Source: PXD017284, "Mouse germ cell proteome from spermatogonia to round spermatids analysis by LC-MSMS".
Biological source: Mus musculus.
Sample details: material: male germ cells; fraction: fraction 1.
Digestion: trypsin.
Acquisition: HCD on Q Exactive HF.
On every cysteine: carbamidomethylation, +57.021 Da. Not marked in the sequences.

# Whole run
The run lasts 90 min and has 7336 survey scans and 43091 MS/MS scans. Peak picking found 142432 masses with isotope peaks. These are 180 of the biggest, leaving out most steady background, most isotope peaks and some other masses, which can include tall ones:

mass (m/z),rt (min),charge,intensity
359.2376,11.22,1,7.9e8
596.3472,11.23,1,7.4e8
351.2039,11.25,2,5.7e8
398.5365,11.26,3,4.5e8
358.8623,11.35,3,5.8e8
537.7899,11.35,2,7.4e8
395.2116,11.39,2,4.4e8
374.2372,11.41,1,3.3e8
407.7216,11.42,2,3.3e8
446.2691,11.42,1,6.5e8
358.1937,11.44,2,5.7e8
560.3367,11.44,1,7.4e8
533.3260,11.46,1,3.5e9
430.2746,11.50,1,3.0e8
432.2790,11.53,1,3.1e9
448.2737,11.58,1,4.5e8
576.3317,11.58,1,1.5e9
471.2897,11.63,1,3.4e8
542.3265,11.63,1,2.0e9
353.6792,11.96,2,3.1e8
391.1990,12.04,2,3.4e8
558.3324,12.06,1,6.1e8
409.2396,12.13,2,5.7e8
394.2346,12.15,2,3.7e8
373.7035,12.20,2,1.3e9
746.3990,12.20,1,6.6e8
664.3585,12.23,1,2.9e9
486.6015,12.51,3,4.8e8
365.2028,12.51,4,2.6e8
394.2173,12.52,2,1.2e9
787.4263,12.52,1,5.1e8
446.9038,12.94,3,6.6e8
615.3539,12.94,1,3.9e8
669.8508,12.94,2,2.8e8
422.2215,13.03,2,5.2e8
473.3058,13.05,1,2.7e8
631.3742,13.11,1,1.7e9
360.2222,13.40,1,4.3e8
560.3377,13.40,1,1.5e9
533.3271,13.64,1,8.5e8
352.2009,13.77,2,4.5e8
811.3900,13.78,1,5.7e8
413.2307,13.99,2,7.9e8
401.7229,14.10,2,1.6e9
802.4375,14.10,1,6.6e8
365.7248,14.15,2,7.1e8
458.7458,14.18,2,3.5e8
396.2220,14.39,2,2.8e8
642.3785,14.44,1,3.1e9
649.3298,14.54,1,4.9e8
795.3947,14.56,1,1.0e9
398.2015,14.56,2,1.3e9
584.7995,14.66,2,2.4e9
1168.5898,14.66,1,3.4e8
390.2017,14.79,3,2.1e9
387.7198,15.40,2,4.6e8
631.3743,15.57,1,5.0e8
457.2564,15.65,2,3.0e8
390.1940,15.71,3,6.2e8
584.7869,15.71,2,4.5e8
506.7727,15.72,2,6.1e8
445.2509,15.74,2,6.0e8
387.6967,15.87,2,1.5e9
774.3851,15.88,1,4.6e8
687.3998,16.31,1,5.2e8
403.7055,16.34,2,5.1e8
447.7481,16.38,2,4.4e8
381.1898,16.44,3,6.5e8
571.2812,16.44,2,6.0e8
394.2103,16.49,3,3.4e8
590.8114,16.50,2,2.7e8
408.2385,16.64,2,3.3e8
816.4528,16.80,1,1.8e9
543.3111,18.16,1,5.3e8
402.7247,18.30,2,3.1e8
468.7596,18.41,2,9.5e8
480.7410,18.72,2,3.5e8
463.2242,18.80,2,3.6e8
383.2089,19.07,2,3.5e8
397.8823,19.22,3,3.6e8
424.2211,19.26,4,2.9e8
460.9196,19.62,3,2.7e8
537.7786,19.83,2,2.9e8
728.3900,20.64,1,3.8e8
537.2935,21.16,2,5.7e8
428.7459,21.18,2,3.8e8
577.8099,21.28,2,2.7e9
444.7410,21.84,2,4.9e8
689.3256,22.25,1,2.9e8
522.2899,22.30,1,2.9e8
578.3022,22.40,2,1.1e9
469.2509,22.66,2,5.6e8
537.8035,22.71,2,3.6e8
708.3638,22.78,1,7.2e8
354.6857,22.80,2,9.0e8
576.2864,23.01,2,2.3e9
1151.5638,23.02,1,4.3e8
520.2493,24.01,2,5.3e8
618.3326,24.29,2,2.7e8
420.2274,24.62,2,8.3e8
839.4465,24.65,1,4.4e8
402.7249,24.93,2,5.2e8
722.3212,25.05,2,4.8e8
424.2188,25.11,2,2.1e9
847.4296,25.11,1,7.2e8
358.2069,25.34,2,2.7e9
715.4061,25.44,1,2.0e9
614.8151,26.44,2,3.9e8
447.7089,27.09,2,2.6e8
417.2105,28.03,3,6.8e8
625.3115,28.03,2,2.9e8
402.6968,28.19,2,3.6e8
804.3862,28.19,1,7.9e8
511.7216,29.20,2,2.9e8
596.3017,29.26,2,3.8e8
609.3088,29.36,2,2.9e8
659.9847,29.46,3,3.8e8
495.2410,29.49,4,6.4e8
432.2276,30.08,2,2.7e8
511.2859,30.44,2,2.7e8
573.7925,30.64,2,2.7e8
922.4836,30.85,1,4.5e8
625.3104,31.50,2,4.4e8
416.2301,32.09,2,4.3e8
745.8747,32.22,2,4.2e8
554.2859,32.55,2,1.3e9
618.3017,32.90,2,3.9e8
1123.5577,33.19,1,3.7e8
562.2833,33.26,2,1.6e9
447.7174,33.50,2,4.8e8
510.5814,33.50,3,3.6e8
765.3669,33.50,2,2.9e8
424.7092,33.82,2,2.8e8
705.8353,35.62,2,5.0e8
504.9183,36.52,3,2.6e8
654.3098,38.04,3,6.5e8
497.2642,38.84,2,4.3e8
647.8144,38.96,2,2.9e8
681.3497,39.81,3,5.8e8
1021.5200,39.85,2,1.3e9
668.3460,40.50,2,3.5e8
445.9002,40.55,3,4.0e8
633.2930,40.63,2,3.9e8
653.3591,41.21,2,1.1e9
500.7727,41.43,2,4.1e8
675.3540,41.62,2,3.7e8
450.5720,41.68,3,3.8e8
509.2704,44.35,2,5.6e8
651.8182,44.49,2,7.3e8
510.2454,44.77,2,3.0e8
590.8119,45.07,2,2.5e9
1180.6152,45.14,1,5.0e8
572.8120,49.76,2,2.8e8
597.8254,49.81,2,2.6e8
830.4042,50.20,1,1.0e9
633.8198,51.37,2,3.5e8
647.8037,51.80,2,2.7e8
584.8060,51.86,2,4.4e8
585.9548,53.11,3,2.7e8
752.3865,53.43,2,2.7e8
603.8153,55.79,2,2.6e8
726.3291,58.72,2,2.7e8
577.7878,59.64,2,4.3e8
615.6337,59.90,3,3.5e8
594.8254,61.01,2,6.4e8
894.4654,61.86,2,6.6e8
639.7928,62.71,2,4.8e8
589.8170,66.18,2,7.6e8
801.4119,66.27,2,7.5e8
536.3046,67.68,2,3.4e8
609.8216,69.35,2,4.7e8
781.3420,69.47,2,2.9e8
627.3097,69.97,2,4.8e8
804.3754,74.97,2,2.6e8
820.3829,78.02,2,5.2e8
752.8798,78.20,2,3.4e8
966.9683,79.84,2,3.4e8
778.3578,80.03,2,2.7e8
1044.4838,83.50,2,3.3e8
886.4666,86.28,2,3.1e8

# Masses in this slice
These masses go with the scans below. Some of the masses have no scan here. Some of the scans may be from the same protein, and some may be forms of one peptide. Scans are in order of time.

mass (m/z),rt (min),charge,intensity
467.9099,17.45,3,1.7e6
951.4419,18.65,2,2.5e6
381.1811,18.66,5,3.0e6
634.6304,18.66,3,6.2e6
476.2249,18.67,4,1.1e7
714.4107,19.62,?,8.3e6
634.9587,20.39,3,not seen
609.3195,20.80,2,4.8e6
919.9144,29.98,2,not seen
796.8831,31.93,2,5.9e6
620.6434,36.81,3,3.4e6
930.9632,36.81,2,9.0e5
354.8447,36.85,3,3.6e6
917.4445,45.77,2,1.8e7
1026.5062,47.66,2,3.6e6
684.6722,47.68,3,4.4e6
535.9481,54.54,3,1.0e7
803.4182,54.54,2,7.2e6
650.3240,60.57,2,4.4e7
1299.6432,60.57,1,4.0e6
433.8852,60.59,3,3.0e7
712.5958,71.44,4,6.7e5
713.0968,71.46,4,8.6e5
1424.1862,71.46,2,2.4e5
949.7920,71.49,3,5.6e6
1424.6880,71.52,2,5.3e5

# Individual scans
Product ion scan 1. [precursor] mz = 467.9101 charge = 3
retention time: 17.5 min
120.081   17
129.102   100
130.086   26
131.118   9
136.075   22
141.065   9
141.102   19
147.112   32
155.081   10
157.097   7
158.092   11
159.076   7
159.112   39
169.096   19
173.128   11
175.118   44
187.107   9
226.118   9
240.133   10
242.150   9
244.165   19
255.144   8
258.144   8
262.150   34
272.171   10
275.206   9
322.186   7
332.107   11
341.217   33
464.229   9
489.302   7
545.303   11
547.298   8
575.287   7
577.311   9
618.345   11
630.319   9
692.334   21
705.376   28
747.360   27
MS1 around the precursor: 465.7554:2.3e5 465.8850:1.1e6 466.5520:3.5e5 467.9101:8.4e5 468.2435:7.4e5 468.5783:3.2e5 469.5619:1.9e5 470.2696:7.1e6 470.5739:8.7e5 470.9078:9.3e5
Candidates, best first:
1) APASSPSVSEDVKK - confident, 99%
Fragment assignments:
120.081   17 = none
129.102   100 = y1-18
130.086   26 = y1-17
131.118   9 = none
136.075   22 = none
141.065   9 = none
141.102   19 = a2
147.112   32 = y1
155.081   10 = none
157.097   7 = none
158.092   11 = none
159.076   7 = none
159.112   39 = none
169.096   19 = b2
173.128   11 = none
175.118   44 = none
187.107   9 = none
226.118   9 = none
240.133   10 = b3
242.150   9 = none
244.165   19 = none
255.144   8 = none
258.144   8 = none
262.150   34 = none
272.171   10 = none
275.206   9 = y2
322.186   7 = none
332.107   11 = internal SED
341.217   33 = none
464.229   9 = none
489.302   7 = y4
545.303   11 = none
547.298   8 = none
575.287   7 = none
577.311   9 = none
618.345   11 = y5
630.319   9 = none
692.334   21 = none
705.376   28 = y6
747.360   27 = none

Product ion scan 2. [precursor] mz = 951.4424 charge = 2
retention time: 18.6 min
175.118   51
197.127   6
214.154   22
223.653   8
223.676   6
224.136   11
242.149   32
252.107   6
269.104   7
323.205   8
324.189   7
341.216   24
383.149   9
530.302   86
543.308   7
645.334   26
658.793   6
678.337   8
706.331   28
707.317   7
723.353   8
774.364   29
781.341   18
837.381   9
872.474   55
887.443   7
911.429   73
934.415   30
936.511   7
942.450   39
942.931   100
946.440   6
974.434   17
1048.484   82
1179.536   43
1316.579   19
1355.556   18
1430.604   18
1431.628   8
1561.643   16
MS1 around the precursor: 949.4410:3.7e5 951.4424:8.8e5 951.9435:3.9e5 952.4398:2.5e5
Candidates, best first:
1) QLVMNHMHHEDQQVR - confident, 99%
Fragment assignments:
175.118   51 = y1
197.127   6 = none
214.154   22 = a2
223.653   8 = none
223.676   6 = none
224.136   11 = b2-18
242.149   32 = b2
252.107   6 = internal NH
269.104   7 = internal HM
323.205   8 = b3-18
324.189   7 = b3-17
341.216   24 = b3
383.149   9 = internal MNH
530.302   86 = y4
543.308   7 = none
645.334   26 = y5
658.793   6 = y10^2
678.337   8 = none
706.331   28 = b6-17
707.317   7 = y11-17^2
723.353   8 = b6
774.364   29 = y6
781.341   18 = y12^2
837.381   9 = b7-17
872.474   55 = none
887.443   7 = none
911.429   73 = y7
934.415   30 = none
936.511   7 = none
942.450   39 = precursor-18^2
942.931   100 = precursor-17^2
946.440   6 = none
974.434   17 = b8-17
1048.484   82 = y8
1179.536   43 = y9
1316.579   19 = y10
1355.556   18 = b11-17
1430.604   18 = y11
1431.628   8 = none
1561.643   16 = y12

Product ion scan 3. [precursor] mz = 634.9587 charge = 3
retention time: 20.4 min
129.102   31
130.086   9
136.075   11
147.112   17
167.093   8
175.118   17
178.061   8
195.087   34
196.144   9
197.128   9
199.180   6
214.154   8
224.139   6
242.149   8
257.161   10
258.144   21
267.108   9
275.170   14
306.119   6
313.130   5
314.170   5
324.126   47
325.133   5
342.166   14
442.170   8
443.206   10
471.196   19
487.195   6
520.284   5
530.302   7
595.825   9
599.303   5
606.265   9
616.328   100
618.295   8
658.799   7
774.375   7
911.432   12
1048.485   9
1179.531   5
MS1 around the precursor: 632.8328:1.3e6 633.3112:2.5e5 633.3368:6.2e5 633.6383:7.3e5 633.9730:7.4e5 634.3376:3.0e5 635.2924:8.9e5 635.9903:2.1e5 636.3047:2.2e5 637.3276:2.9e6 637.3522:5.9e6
Relative to scan 2, this peptide measures about 0.98 Da heavier. Recurring here: that scan's b2, y1, y4, y6, y7, y8, y9 and y10^2.
Candidates, best first:
1) QLVMN[+0.9840]HMHHEDQQVR - fairly confident, 95%
Fragment assignments:
129.102   31 = none
130.086   9 = none
136.075   11 = none
147.112   17 = none
167.093   8 = none
175.118   17 = y1
178.061   8 = none
195.087   34 = none
196.144   9 = none
197.128   9 = none
199.180   6 = none
214.154   8 = a2
224.139   6 = b2-18
242.149   8 = b2
257.161   10 = y2-17
258.144   21 = none
267.108   9 = none
275.170   14 = none
306.119   6 = none
313.130   5 = none
314.170   5 = none
324.126   47 = none
325.133   5 = none
342.166   14 = none
442.170   8 = none
443.206   10 = none
471.196   19 = none
487.195   6 = none
520.284   5 = none
530.302   7 = y4
595.825   9 = none
599.303   5 = none
606.265   9 = none
616.328   100 = none
618.295   8 = none
658.799   7 = y10^2
774.375   7 = y6
911.432   12 = y7
1048.485   9 = y8
1179.531   5 = y9

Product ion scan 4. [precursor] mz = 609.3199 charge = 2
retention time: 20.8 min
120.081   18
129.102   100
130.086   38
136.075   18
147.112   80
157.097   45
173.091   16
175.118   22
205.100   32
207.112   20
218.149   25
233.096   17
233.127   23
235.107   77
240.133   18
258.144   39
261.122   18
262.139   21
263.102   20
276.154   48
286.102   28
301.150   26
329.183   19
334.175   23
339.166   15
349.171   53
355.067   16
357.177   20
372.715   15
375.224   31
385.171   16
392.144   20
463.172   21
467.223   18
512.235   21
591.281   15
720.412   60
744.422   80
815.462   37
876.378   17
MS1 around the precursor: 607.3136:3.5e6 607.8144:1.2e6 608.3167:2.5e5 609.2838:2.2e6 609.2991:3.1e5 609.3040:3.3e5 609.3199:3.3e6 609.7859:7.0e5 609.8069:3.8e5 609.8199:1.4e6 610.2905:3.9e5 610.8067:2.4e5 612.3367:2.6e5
Candidates, best first:
1) ESSVAPASQTIK - fairly confident, 90%
Fragment assignments:
120.081   18 = none
129.102   100 = y1-18
130.086   38 = y1-17
136.075   18 = none
147.112   80 = y1
157.097   45 = none
173.091   16 = none
175.118   22 = none
205.100   32 = none
207.112   20 = none
218.149   25 = none
233.096   17 = none
233.127   23 = none
235.107   77 = none
240.133   18 = internal APA
258.144   39 = internal SVA
261.122   18 = none
262.139   21 = none
263.102   20 = none
276.154   48 = none
286.102   28 = b3-18
301.150   26 = none
329.183   19 = none
334.175   23 = none
339.166   15 = none
349.171   53 = none
355.067   16 = none
357.177   20 = none
372.715   15 = y7^2
375.224   31 = none
385.171   16 = b4-18
392.144   20 = none
463.172   21 = none
467.223   18 = none
512.235   21 = none
591.281   15 = none
720.412   60 = none
744.422   80 = y7
815.462   37 = y8
876.378   17 = none

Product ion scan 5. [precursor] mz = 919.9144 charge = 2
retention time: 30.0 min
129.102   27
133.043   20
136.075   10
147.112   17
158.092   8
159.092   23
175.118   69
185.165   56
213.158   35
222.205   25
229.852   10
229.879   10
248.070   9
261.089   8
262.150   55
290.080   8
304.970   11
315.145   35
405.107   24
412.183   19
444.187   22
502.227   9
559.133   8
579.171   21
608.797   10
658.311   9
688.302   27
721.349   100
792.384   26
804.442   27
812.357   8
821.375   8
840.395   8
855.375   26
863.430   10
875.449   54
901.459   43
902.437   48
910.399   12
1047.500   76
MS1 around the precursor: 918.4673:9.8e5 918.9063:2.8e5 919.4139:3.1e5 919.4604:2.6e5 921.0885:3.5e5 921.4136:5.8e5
Candidates, best first:
1) IVSSCEDPSAAPANEYK isolated at M+1 - fairly confident, 90%
Fragment assignments:
129.102   27 = y1-18
133.043   20 = immonium C(cam)
136.075   10 = immonium Y
147.112   17 = y1
158.092   8 = none
159.092   23 = none
175.118   69 = none
185.165   56 = a2
213.158   35 = b2
222.205   25 = none
229.852   10 = none
229.879   10 = none
248.070   9 = none
261.089   8 = none
262.150   55 = none
290.080   8 = none
304.970   11 = none
315.145   35 = none
405.107   24 = internal CED
412.183   19 = internal PANE
444.187   22 = none
502.227   9 = none
559.133   8 = none
579.171   21 = none
608.797   10 = none
658.311   9 = none
688.302   27 = none
721.349   100 = y6
792.384   26 = y7
804.442   27 = none
812.357   8 = none
821.375   8 = none
840.395   8 = none
855.375   26 = none
863.430   10 = y8
875.449   54 = none
901.459   43 = none
902.437   48 = none
910.399   12 = precursor-18^2
1047.500   76 = y10

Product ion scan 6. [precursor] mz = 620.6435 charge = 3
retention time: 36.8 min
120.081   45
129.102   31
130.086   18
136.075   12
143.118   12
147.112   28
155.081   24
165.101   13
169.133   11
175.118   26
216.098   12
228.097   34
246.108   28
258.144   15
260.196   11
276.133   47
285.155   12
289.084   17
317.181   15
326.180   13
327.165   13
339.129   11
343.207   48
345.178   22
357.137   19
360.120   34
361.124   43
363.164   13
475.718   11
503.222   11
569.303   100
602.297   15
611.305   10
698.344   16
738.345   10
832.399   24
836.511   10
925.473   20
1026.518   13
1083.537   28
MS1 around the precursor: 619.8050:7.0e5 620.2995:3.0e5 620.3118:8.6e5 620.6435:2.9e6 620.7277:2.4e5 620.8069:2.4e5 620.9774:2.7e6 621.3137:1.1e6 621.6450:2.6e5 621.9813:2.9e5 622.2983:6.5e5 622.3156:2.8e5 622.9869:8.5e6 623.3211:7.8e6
Candidates, best first:
1) VPGIEGSHGTGGLEPEPAR - fairly confident, 90%
Fragment assignments:
120.081   45 = none
129.102   31 = none
130.086   18 = none
136.075   12 = none
143.118   12 = none
147.112   28 = none
155.081   24 = none
165.101   13 = none
169.133   11 = a2
175.118   26 = y1
216.098   12 = internal GTG
228.097   34 = none
246.108   28 = none
258.144   15 = none
260.196   11 = none
276.133   47 = none
285.155   12 = y5^2
289.084   17 = none
317.181   15 = none
326.180   13 = y3-17
327.165   13 = none
339.129   11 = none
343.207   48 = y3
345.178   22 = none
357.137   19 = none
360.120   34 = none
361.124   43 = none
363.164   13 = none
475.718   11 = none
503.222   11 = none
569.303   100 = y5
602.297   15 = none
611.305   10 = none
698.344   16 = y6
738.345   10 = y15-18^2
832.399   24 = y17^2
836.511   10 = none
925.473   20 = y9
1026.518   13 = y10
1083.537   28 = y11

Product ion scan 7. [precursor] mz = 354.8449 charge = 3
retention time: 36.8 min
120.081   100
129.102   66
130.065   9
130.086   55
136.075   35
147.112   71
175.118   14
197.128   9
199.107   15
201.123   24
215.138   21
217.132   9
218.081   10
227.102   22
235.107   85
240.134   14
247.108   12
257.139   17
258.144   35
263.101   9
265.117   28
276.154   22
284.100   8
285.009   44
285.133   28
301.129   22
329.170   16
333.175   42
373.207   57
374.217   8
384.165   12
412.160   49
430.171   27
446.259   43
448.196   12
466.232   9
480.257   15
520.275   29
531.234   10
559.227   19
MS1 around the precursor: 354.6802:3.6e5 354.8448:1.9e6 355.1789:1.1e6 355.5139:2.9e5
Candidates, best first:
1) LEYHFPEK - confident, 99%
Fragment assignments:
120.081   100 = immonium F
129.102   66 = y1-18
130.065   9 = none
130.086   55 = y1-17
136.075   35 = immonium Y
147.112   71 = y1
175.118   14 = none
197.128   9 = none
199.107   15 = none
201.123   24 = none
215.138   21 = a2
217.132   9 = none
218.081   10 = none
227.102   22 = none
235.107   85 = none
240.134   14 = none
247.108   12 = none
257.139   17 = none
258.144   35 = y2-18
263.101   9 = none
265.117   28 = none
276.154   22 = y2
284.100   8 = none
285.009   44 = none
285.133   28 = none
301.129   22 = none
329.170   16 = y5^2
333.175   42 = none
373.207   57 = y3
374.217   8 = none
384.165   12 = none
412.160   49 = internal EYH-18
430.171   27 = internal EYH
446.259   43 = none
448.196   12 = internal YHF
466.232   9 = none
480.257   15 = none
520.275   29 = y4
531.234   10 = none
559.227   19 = none

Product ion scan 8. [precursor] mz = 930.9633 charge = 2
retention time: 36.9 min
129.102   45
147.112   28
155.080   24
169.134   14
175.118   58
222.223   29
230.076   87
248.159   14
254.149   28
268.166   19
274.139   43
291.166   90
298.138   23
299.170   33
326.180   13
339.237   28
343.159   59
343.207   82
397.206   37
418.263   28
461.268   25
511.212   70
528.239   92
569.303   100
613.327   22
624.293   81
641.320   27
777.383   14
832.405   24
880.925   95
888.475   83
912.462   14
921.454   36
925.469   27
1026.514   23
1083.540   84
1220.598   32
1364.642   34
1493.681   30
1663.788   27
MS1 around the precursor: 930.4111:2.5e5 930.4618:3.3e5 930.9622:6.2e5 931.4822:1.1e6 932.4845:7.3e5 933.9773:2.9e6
Candidates, best first:
1) VPGIEGSHGTGGLEPEPAR isolated at M+1 - confident, 99%
Fragment assignments:
129.102   45 = none
147.112   28 = none
155.080   24 = internal PG
169.134   14 = a2
175.118   58 = y1
222.223   29 = none
230.076   87 = none
248.159   14 = none
254.149   28 = b3
268.166   19 = internal PGI
274.139   43 = none
291.166   90 = none
298.138   23 = internal EPA
299.170   33 = none
326.180   13 = y3-17
339.237   28 = none
343.159   59 = none
343.207   82 = y3
397.206   37 = internal PGIE
418.263   28 = none
461.268   25 = none
511.212   70 = none
528.239   92 = none
569.303   100 = y5
613.327   22 = none
624.293   81 = none
641.320   27 = none
777.383   14 = b8
832.405   24 = y17^2
880.925   95 = y18^2
888.475   83 = none
912.462   14 = none
921.454   36 = precursor-18^2
925.469   27 = y9
1026.514   23 = y10
1083.540   84 = y11
1220.598   32 = y12
1364.642   34 = y14
1493.681   30 = y15
1663.788   27 = y17

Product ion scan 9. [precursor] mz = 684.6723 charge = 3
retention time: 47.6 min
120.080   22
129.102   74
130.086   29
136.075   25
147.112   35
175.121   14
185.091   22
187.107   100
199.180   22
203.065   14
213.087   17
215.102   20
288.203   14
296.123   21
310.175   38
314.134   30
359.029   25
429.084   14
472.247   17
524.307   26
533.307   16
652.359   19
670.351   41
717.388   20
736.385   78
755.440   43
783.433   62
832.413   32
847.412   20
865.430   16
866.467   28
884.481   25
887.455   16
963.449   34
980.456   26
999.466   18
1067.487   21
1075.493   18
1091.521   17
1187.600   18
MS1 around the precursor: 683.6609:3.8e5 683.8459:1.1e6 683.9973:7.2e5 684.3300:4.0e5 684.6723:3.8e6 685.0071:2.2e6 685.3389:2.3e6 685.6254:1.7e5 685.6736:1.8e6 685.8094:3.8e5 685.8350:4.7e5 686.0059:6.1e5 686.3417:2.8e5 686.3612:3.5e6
Candidates, best first:
1) DVTRPTITTSDEPDTLYK - confident, 99%
Fragment assignments:
120.080   22 = none
129.102   74 = y1-18
130.086   29 = y1-17
136.075   25 = immonium Y
147.112   35 = y1
175.121   14 = none
185.091   22 = internal PD-28
187.107   100 = a2
199.180   22 = none
203.065   14 = internal SD
213.087   17 = internal PD
215.102   20 = b2
288.203   14 = none
296.123   21 = internal PDT-18
310.175   38 = y2
314.134   30 = internal PDT
359.029   25 = none
429.084   14 = none
472.247   17 = b4
524.307   26 = y4
533.307   16 = none
652.359   19 = none
670.351   41 = b6
717.388   20 = none
736.385   78 = y6
755.440   43 = a7
783.433   62 = b7
832.413   32 = none
847.412   20 = y7-18
865.430   16 = y7
866.467   28 = b8-18
884.481   25 = b8
887.455   16 = none
963.449   34 = none
980.456   26 = y8
999.466   18 = none
1067.487   21 = y9
1075.493   18 = none
1091.521   17 = none
1187.600   18 = none

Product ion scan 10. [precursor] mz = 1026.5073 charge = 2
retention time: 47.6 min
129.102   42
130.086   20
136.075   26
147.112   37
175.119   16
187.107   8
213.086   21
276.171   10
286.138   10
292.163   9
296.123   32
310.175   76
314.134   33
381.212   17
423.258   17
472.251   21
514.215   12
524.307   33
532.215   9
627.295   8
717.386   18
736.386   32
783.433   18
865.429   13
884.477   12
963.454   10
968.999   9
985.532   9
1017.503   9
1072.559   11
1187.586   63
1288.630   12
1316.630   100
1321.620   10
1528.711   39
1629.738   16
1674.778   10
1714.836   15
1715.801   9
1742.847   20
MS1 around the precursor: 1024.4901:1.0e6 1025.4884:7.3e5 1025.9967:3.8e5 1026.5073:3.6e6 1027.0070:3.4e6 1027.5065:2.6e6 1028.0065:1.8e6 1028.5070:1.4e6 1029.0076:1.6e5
Same neutral mass as scan 9, in a different charge state and at about the same time. Recurring here: scan 9's b4, b7, b8, y1, y2, y4, y6 and y7.
Candidates, best first:
1) DVTRPTITTSDEPDTLYK - confident, 99%
Fragment assignments:
129.102   42 = y1-18
130.086   20 = y1-17
136.075   26 = immonium Y
147.112   37 = y1
175.119   16 = none
187.107   8 = a2
213.086   21 = internal PD
276.171   10 = none
286.138   10 = none
292.163   9 = y2-18
296.123   32 = internal PDT-18
310.175   76 = y2
314.134   33 = internal PDT
381.212   17 = none
423.258   17 = y3
472.251   21 = b4
514.215   12 = none
524.307   33 = y4
532.215   9 = none
627.295   8 = none
717.386   18 = none
736.386   32 = y6
783.433   18 = b7
865.429   13 = y7
884.477   12 = b8
963.454   10 = none
968.999   9 = y17^2
985.532   9 = b9
1017.503   9 = precursor-18^2
1072.559   11 = b10
1187.586   63 = b11
1288.630   12 = a12
1316.630   100 = b12
1321.620   10 = none
1528.711   39 = b14
1629.738   16 = b15
1674.778   10 = none
1714.836   15 = a16
1715.801   9 = none
1742.847   20 = b16

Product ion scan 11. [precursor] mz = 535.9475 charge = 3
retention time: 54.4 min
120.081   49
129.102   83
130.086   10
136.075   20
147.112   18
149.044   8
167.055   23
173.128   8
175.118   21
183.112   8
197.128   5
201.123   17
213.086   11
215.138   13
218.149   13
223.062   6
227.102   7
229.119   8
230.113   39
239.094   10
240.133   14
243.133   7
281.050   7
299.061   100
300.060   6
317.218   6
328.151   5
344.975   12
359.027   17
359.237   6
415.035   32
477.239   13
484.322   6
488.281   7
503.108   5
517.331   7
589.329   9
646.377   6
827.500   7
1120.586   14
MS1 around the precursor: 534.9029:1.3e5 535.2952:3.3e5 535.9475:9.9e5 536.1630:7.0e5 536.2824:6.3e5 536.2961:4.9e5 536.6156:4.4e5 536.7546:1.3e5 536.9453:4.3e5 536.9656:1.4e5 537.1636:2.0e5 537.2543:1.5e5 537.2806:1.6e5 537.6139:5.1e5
Candidates, best first:
1) LDEKPETFESLVAK - confident, 99%
Fragment assignments:
120.081   49 = immonium F
129.102   83 = y1-18
130.086   10 = y1-17
136.075   20 = none
147.112   18 = y1
149.044   8 = none
167.055   23 = none
173.128   8 = none
175.118   21 = none
183.112   8 = none
197.128   5 = none
201.123   17 = a2
213.086   11 = none
215.138   13 = none
218.149   13 = y2
223.062   6 = none
227.102   7 = none
229.119   8 = b2
230.113   39 = none
239.094   10 = none
240.133   14 = none
243.133   7 = none
281.050   7 = none
299.061   100 = none
300.060   6 = none
317.218   6 = y3
328.151   5 = internal PET
344.975   12 = none
359.027   17 = none
359.237   6 = none
415.035   32 = none
477.239   13 = none
484.322   6 = none
488.281   7 = none
503.108   5 = none
517.331   7 = y5
589.329   9 = none
646.377   6 = y6
827.500   7 = none
1120.586   14 = y10

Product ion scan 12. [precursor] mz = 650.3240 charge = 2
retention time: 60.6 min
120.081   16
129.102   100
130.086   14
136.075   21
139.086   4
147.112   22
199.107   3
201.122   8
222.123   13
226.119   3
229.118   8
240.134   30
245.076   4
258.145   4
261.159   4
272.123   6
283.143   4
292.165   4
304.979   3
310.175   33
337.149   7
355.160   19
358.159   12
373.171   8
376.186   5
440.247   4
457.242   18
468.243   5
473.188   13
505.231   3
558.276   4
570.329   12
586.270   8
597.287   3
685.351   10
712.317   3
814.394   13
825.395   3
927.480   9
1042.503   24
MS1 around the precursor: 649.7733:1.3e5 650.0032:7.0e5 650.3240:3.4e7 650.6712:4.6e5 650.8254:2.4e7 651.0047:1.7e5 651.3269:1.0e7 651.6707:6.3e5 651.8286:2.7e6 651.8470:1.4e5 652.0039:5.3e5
Candidates, best first:
1) EKDLEDLFYK - confident, 99%
Fragment assignments:
120.081   16 = immonium F
129.102   100 = y1-18
130.086   14 = y1-17
136.075   21 = immonium Y
139.086   4 = none
147.112   22 = y1
199.107   3 = none
201.122   8 = internal DL-28
222.123   13 = none
226.119   3 = none
229.118   8 = internal DL
240.134   30 = b2-18
245.076   4 = internal ED
258.145   4 = b2
261.159   4 = internal LF
272.123   6 = none
283.143   4 = none
292.165   4 = y2-18
304.979   3 = none
310.175   33 = y2
337.149   7 = none
355.160   19 = b3-18
358.159   12 = internal DLE
373.171   8 = b3
376.186   5 = internal DLF
440.247   4 = none
457.242   18 = y3
468.243   5 = b4-18
473.188   13 = internal DLED
505.231   3 = internal EDLF
558.276   4 = none
570.329   12 = y4
586.270   8 = none
597.287   3 = b5-18
685.351   10 = y5
712.317   3 = b6-18
814.394   13 = y6
825.395   3 = b7-18
927.480   9 = y7
1042.503   24 = y8

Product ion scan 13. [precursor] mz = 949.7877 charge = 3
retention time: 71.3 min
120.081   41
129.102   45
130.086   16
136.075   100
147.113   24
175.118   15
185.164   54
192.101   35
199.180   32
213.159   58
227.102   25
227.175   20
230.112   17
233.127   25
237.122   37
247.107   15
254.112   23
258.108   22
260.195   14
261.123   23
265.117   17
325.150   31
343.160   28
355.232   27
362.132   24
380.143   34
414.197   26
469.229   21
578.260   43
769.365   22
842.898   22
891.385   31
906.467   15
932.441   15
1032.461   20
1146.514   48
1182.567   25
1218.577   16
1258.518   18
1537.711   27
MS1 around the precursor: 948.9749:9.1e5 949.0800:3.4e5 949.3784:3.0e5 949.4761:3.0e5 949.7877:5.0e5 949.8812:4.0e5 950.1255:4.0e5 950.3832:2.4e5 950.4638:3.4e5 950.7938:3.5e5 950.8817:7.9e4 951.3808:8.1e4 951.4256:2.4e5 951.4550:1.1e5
Candidates, best first:
1) LLQEPELELEAAVEHPSAPSEPSCSK - fairly confident, 90%
Fragment assignments:
120.081   41 = none
129.102   45 = y1-18
130.086   16 = y1-17
136.075   100 = none
147.113   24 = y1
175.118   15 = none
185.164   54 = none
192.101   35 = none
199.180   32 = a2
213.159   58 = none
227.102   25 = none
227.175   20 = b2
230.112   17 = none
233.127   25 = none
237.122   37 = none
247.107   15 = none
254.112   23 = none
258.108   22 = none
260.195   14 = none
261.123   23 = none
265.117   17 = none
325.150   31 = none
343.160   28 = internal SAPS
355.232   27 = b3
362.132   24 = none
380.143   34 = none
414.197   26 = none
469.229   21 = internal EPEL
578.260   43 = y5
769.365   22 = none
842.898   22 = none
891.385   31 = y8
906.467   15 = none
932.441   15 = none
1032.461   20 = none
1146.514   48 = y11
1182.567   25 = y22^2
1218.577   16 = none
1258.518   18 = none
1537.711   27 = none

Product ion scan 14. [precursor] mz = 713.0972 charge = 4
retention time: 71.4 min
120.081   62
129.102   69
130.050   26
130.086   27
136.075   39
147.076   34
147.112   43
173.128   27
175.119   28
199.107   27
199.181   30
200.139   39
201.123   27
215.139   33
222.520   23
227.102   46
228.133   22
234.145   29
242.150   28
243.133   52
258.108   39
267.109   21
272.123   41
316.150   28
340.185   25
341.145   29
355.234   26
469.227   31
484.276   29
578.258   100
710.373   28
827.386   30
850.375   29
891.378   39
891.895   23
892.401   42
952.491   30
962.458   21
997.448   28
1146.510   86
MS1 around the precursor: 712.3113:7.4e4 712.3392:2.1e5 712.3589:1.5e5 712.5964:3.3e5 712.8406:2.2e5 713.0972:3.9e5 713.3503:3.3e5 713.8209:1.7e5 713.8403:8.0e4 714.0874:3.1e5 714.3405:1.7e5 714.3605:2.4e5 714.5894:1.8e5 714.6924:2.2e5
Candidates, best first:
1) LLQEPELELEAAVEHPSAPSEPSCSK isolated at M+2 - fairly confident, 90%
Fragment assignments:
120.081   62 = none
129.102   69 = y1-18
130.050   26 = none
130.086   27 = y1-17
136.075   39 = none
147.076   34 = none
147.112   43 = y1
173.128   27 = none
175.119   28 = none
199.107   27 = none
199.181   30 = a2
200.139   39 = none
201.123   27 = none
215.139   33 = none
222.520   23 = none
227.102   46 = none
228.133   22 = none
234.145   29 = y2
242.150   28 = internal AAV
243.133   52 = none
258.108   39 = none
267.109   21 = none
272.123   41 = internal EAA
316.150   28 = none
340.185   25 = internal PEL
341.145   29 = none
355.234   26 = b3
469.227   31 = internal EPEL
484.276   29 = b4
578.258   100 = y5
710.373   28 = b6
827.386   30 = y16^2
850.375   29 = none
891.378   39 = y8
891.895   23 = y17^2
892.401   42 = y17^2 M+1
952.491   30 = b8
962.458   21 = none
997.448   28 = none
1146.510   86 = y11

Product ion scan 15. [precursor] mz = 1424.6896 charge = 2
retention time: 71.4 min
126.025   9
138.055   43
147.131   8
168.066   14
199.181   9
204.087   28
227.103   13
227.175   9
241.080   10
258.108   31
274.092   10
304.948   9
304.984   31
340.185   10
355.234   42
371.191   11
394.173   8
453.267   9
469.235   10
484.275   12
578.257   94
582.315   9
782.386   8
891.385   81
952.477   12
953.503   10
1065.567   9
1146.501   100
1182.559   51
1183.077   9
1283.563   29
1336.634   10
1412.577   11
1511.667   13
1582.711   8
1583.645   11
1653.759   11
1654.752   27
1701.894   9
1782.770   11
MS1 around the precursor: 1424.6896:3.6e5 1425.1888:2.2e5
Candidates, best first:
1) LLQEPELELEAAVEHPSAPSEPSCSK isolated at M+1 - fairly confident, 90%
Fragment assignments:
126.025   9 = none
138.055   43 = none
147.131   8 = none
168.066   14 = none
199.181   9 = a2
204.087   28 = none
227.103   13 = internal EP
227.175   9 = b2
241.080   10 = none
258.108   31 = internal QE
274.092   10 = none
304.948   9 = none
304.984   31 = none
340.185   10 = internal PEL
355.234   42 = b3
371.191   11 = internal LQE
394.173   8 = y3
453.267   9 = none
469.235   10 = none
484.275   12 = b4
578.257   94 = y5
582.315   9 = internal PELEL
782.386   8 = none
891.385   81 = y8
952.477   12 = none
953.503   10 = none
1065.567   9 = b9
1146.501   100 = y11
1182.559   51 = y22^2
1183.077   9 = none
1283.563   29 = y12
1336.634   10 = none
1412.577   11 = none
1511.667   13 = y14
1582.711   8 = y15
1583.645   11 = none
1653.759   11 = y16
1654.752   27 = y16 M+1
1701.894   9 = b15
1782.770   11 = y17

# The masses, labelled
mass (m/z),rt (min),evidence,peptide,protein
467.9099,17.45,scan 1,APASSPSVSEDVKK,Slc4a1ap
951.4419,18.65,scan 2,QLVMNHMHHEDQQVR,Atp6v1h
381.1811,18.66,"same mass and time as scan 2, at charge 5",QLVMNHMHHEDQQVR,Atp6v1h
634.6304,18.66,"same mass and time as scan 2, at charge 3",QLVMNHMHHEDQQVR,Atp6v1h
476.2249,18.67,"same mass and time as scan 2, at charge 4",QLVMNHMHHEDQQVR,Atp6v1h
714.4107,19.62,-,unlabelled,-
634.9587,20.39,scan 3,QLVMN[+0.9840]HMHHEDQQVR,Atp6v1h
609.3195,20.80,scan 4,ESSVAPASQTIK,Sike1
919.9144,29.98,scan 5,IVSSCEDPSAAPANEYK isolated at M+1,Slc4a1ap
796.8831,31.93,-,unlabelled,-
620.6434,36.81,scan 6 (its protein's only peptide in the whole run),VPGIEGSHGTGGLEPEPAR,Rnf31 (rests on one peptide)
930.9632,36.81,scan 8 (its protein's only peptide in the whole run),VPGIEGSHGTGGLEPEPAR isolated at M+1,Rnf31 (rests on one peptide)
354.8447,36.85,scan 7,LEYHFPEK,Pdpk1
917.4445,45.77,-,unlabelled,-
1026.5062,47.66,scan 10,DVTRPTITTSDEPDTLYK,Mrps10
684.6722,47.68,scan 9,DVTRPTITTSDEPDTLYK,Mrps10
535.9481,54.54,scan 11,LDEKPETFESLVAK,Slc4a1ap
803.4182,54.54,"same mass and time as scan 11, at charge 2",LDEKPETFESLVAK,Slc4a1ap
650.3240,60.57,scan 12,EKDLEDLFYK,Srsf9
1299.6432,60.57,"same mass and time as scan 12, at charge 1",EKDLEDLFYK,Srsf9
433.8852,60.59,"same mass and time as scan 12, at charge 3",EKDLEDLFYK,Srsf9
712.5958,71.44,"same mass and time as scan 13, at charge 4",LLQEPELELEAAVEHPSAPSEPSCSK,Slc4a1ap
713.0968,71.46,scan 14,LLQEPELELEAAVEHPSAPSEPSCSK isolated at M+2,Slc4a1ap
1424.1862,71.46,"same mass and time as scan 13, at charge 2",LLQEPELELEAAVEHPSAPSEPSCSK,Slc4a1ap
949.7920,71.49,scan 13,LLQEPELELEAAVEHPSAPSEPSCSK,Slc4a1ap
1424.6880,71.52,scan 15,LLQEPELELEAAVEHPSAPSEPSCSK isolated at M+1,Slc4a1ap

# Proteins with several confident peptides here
- Scans 1, 5, 11, 13, 14 and 15: 4 peptides of Solute carrier family 4 (anion exchanger), member 1, adaptor protein (Slc4a1ap, E9PX68). These scans cover residues 35-48, 438-451, 622-647 and 673-689 of its 744 residues.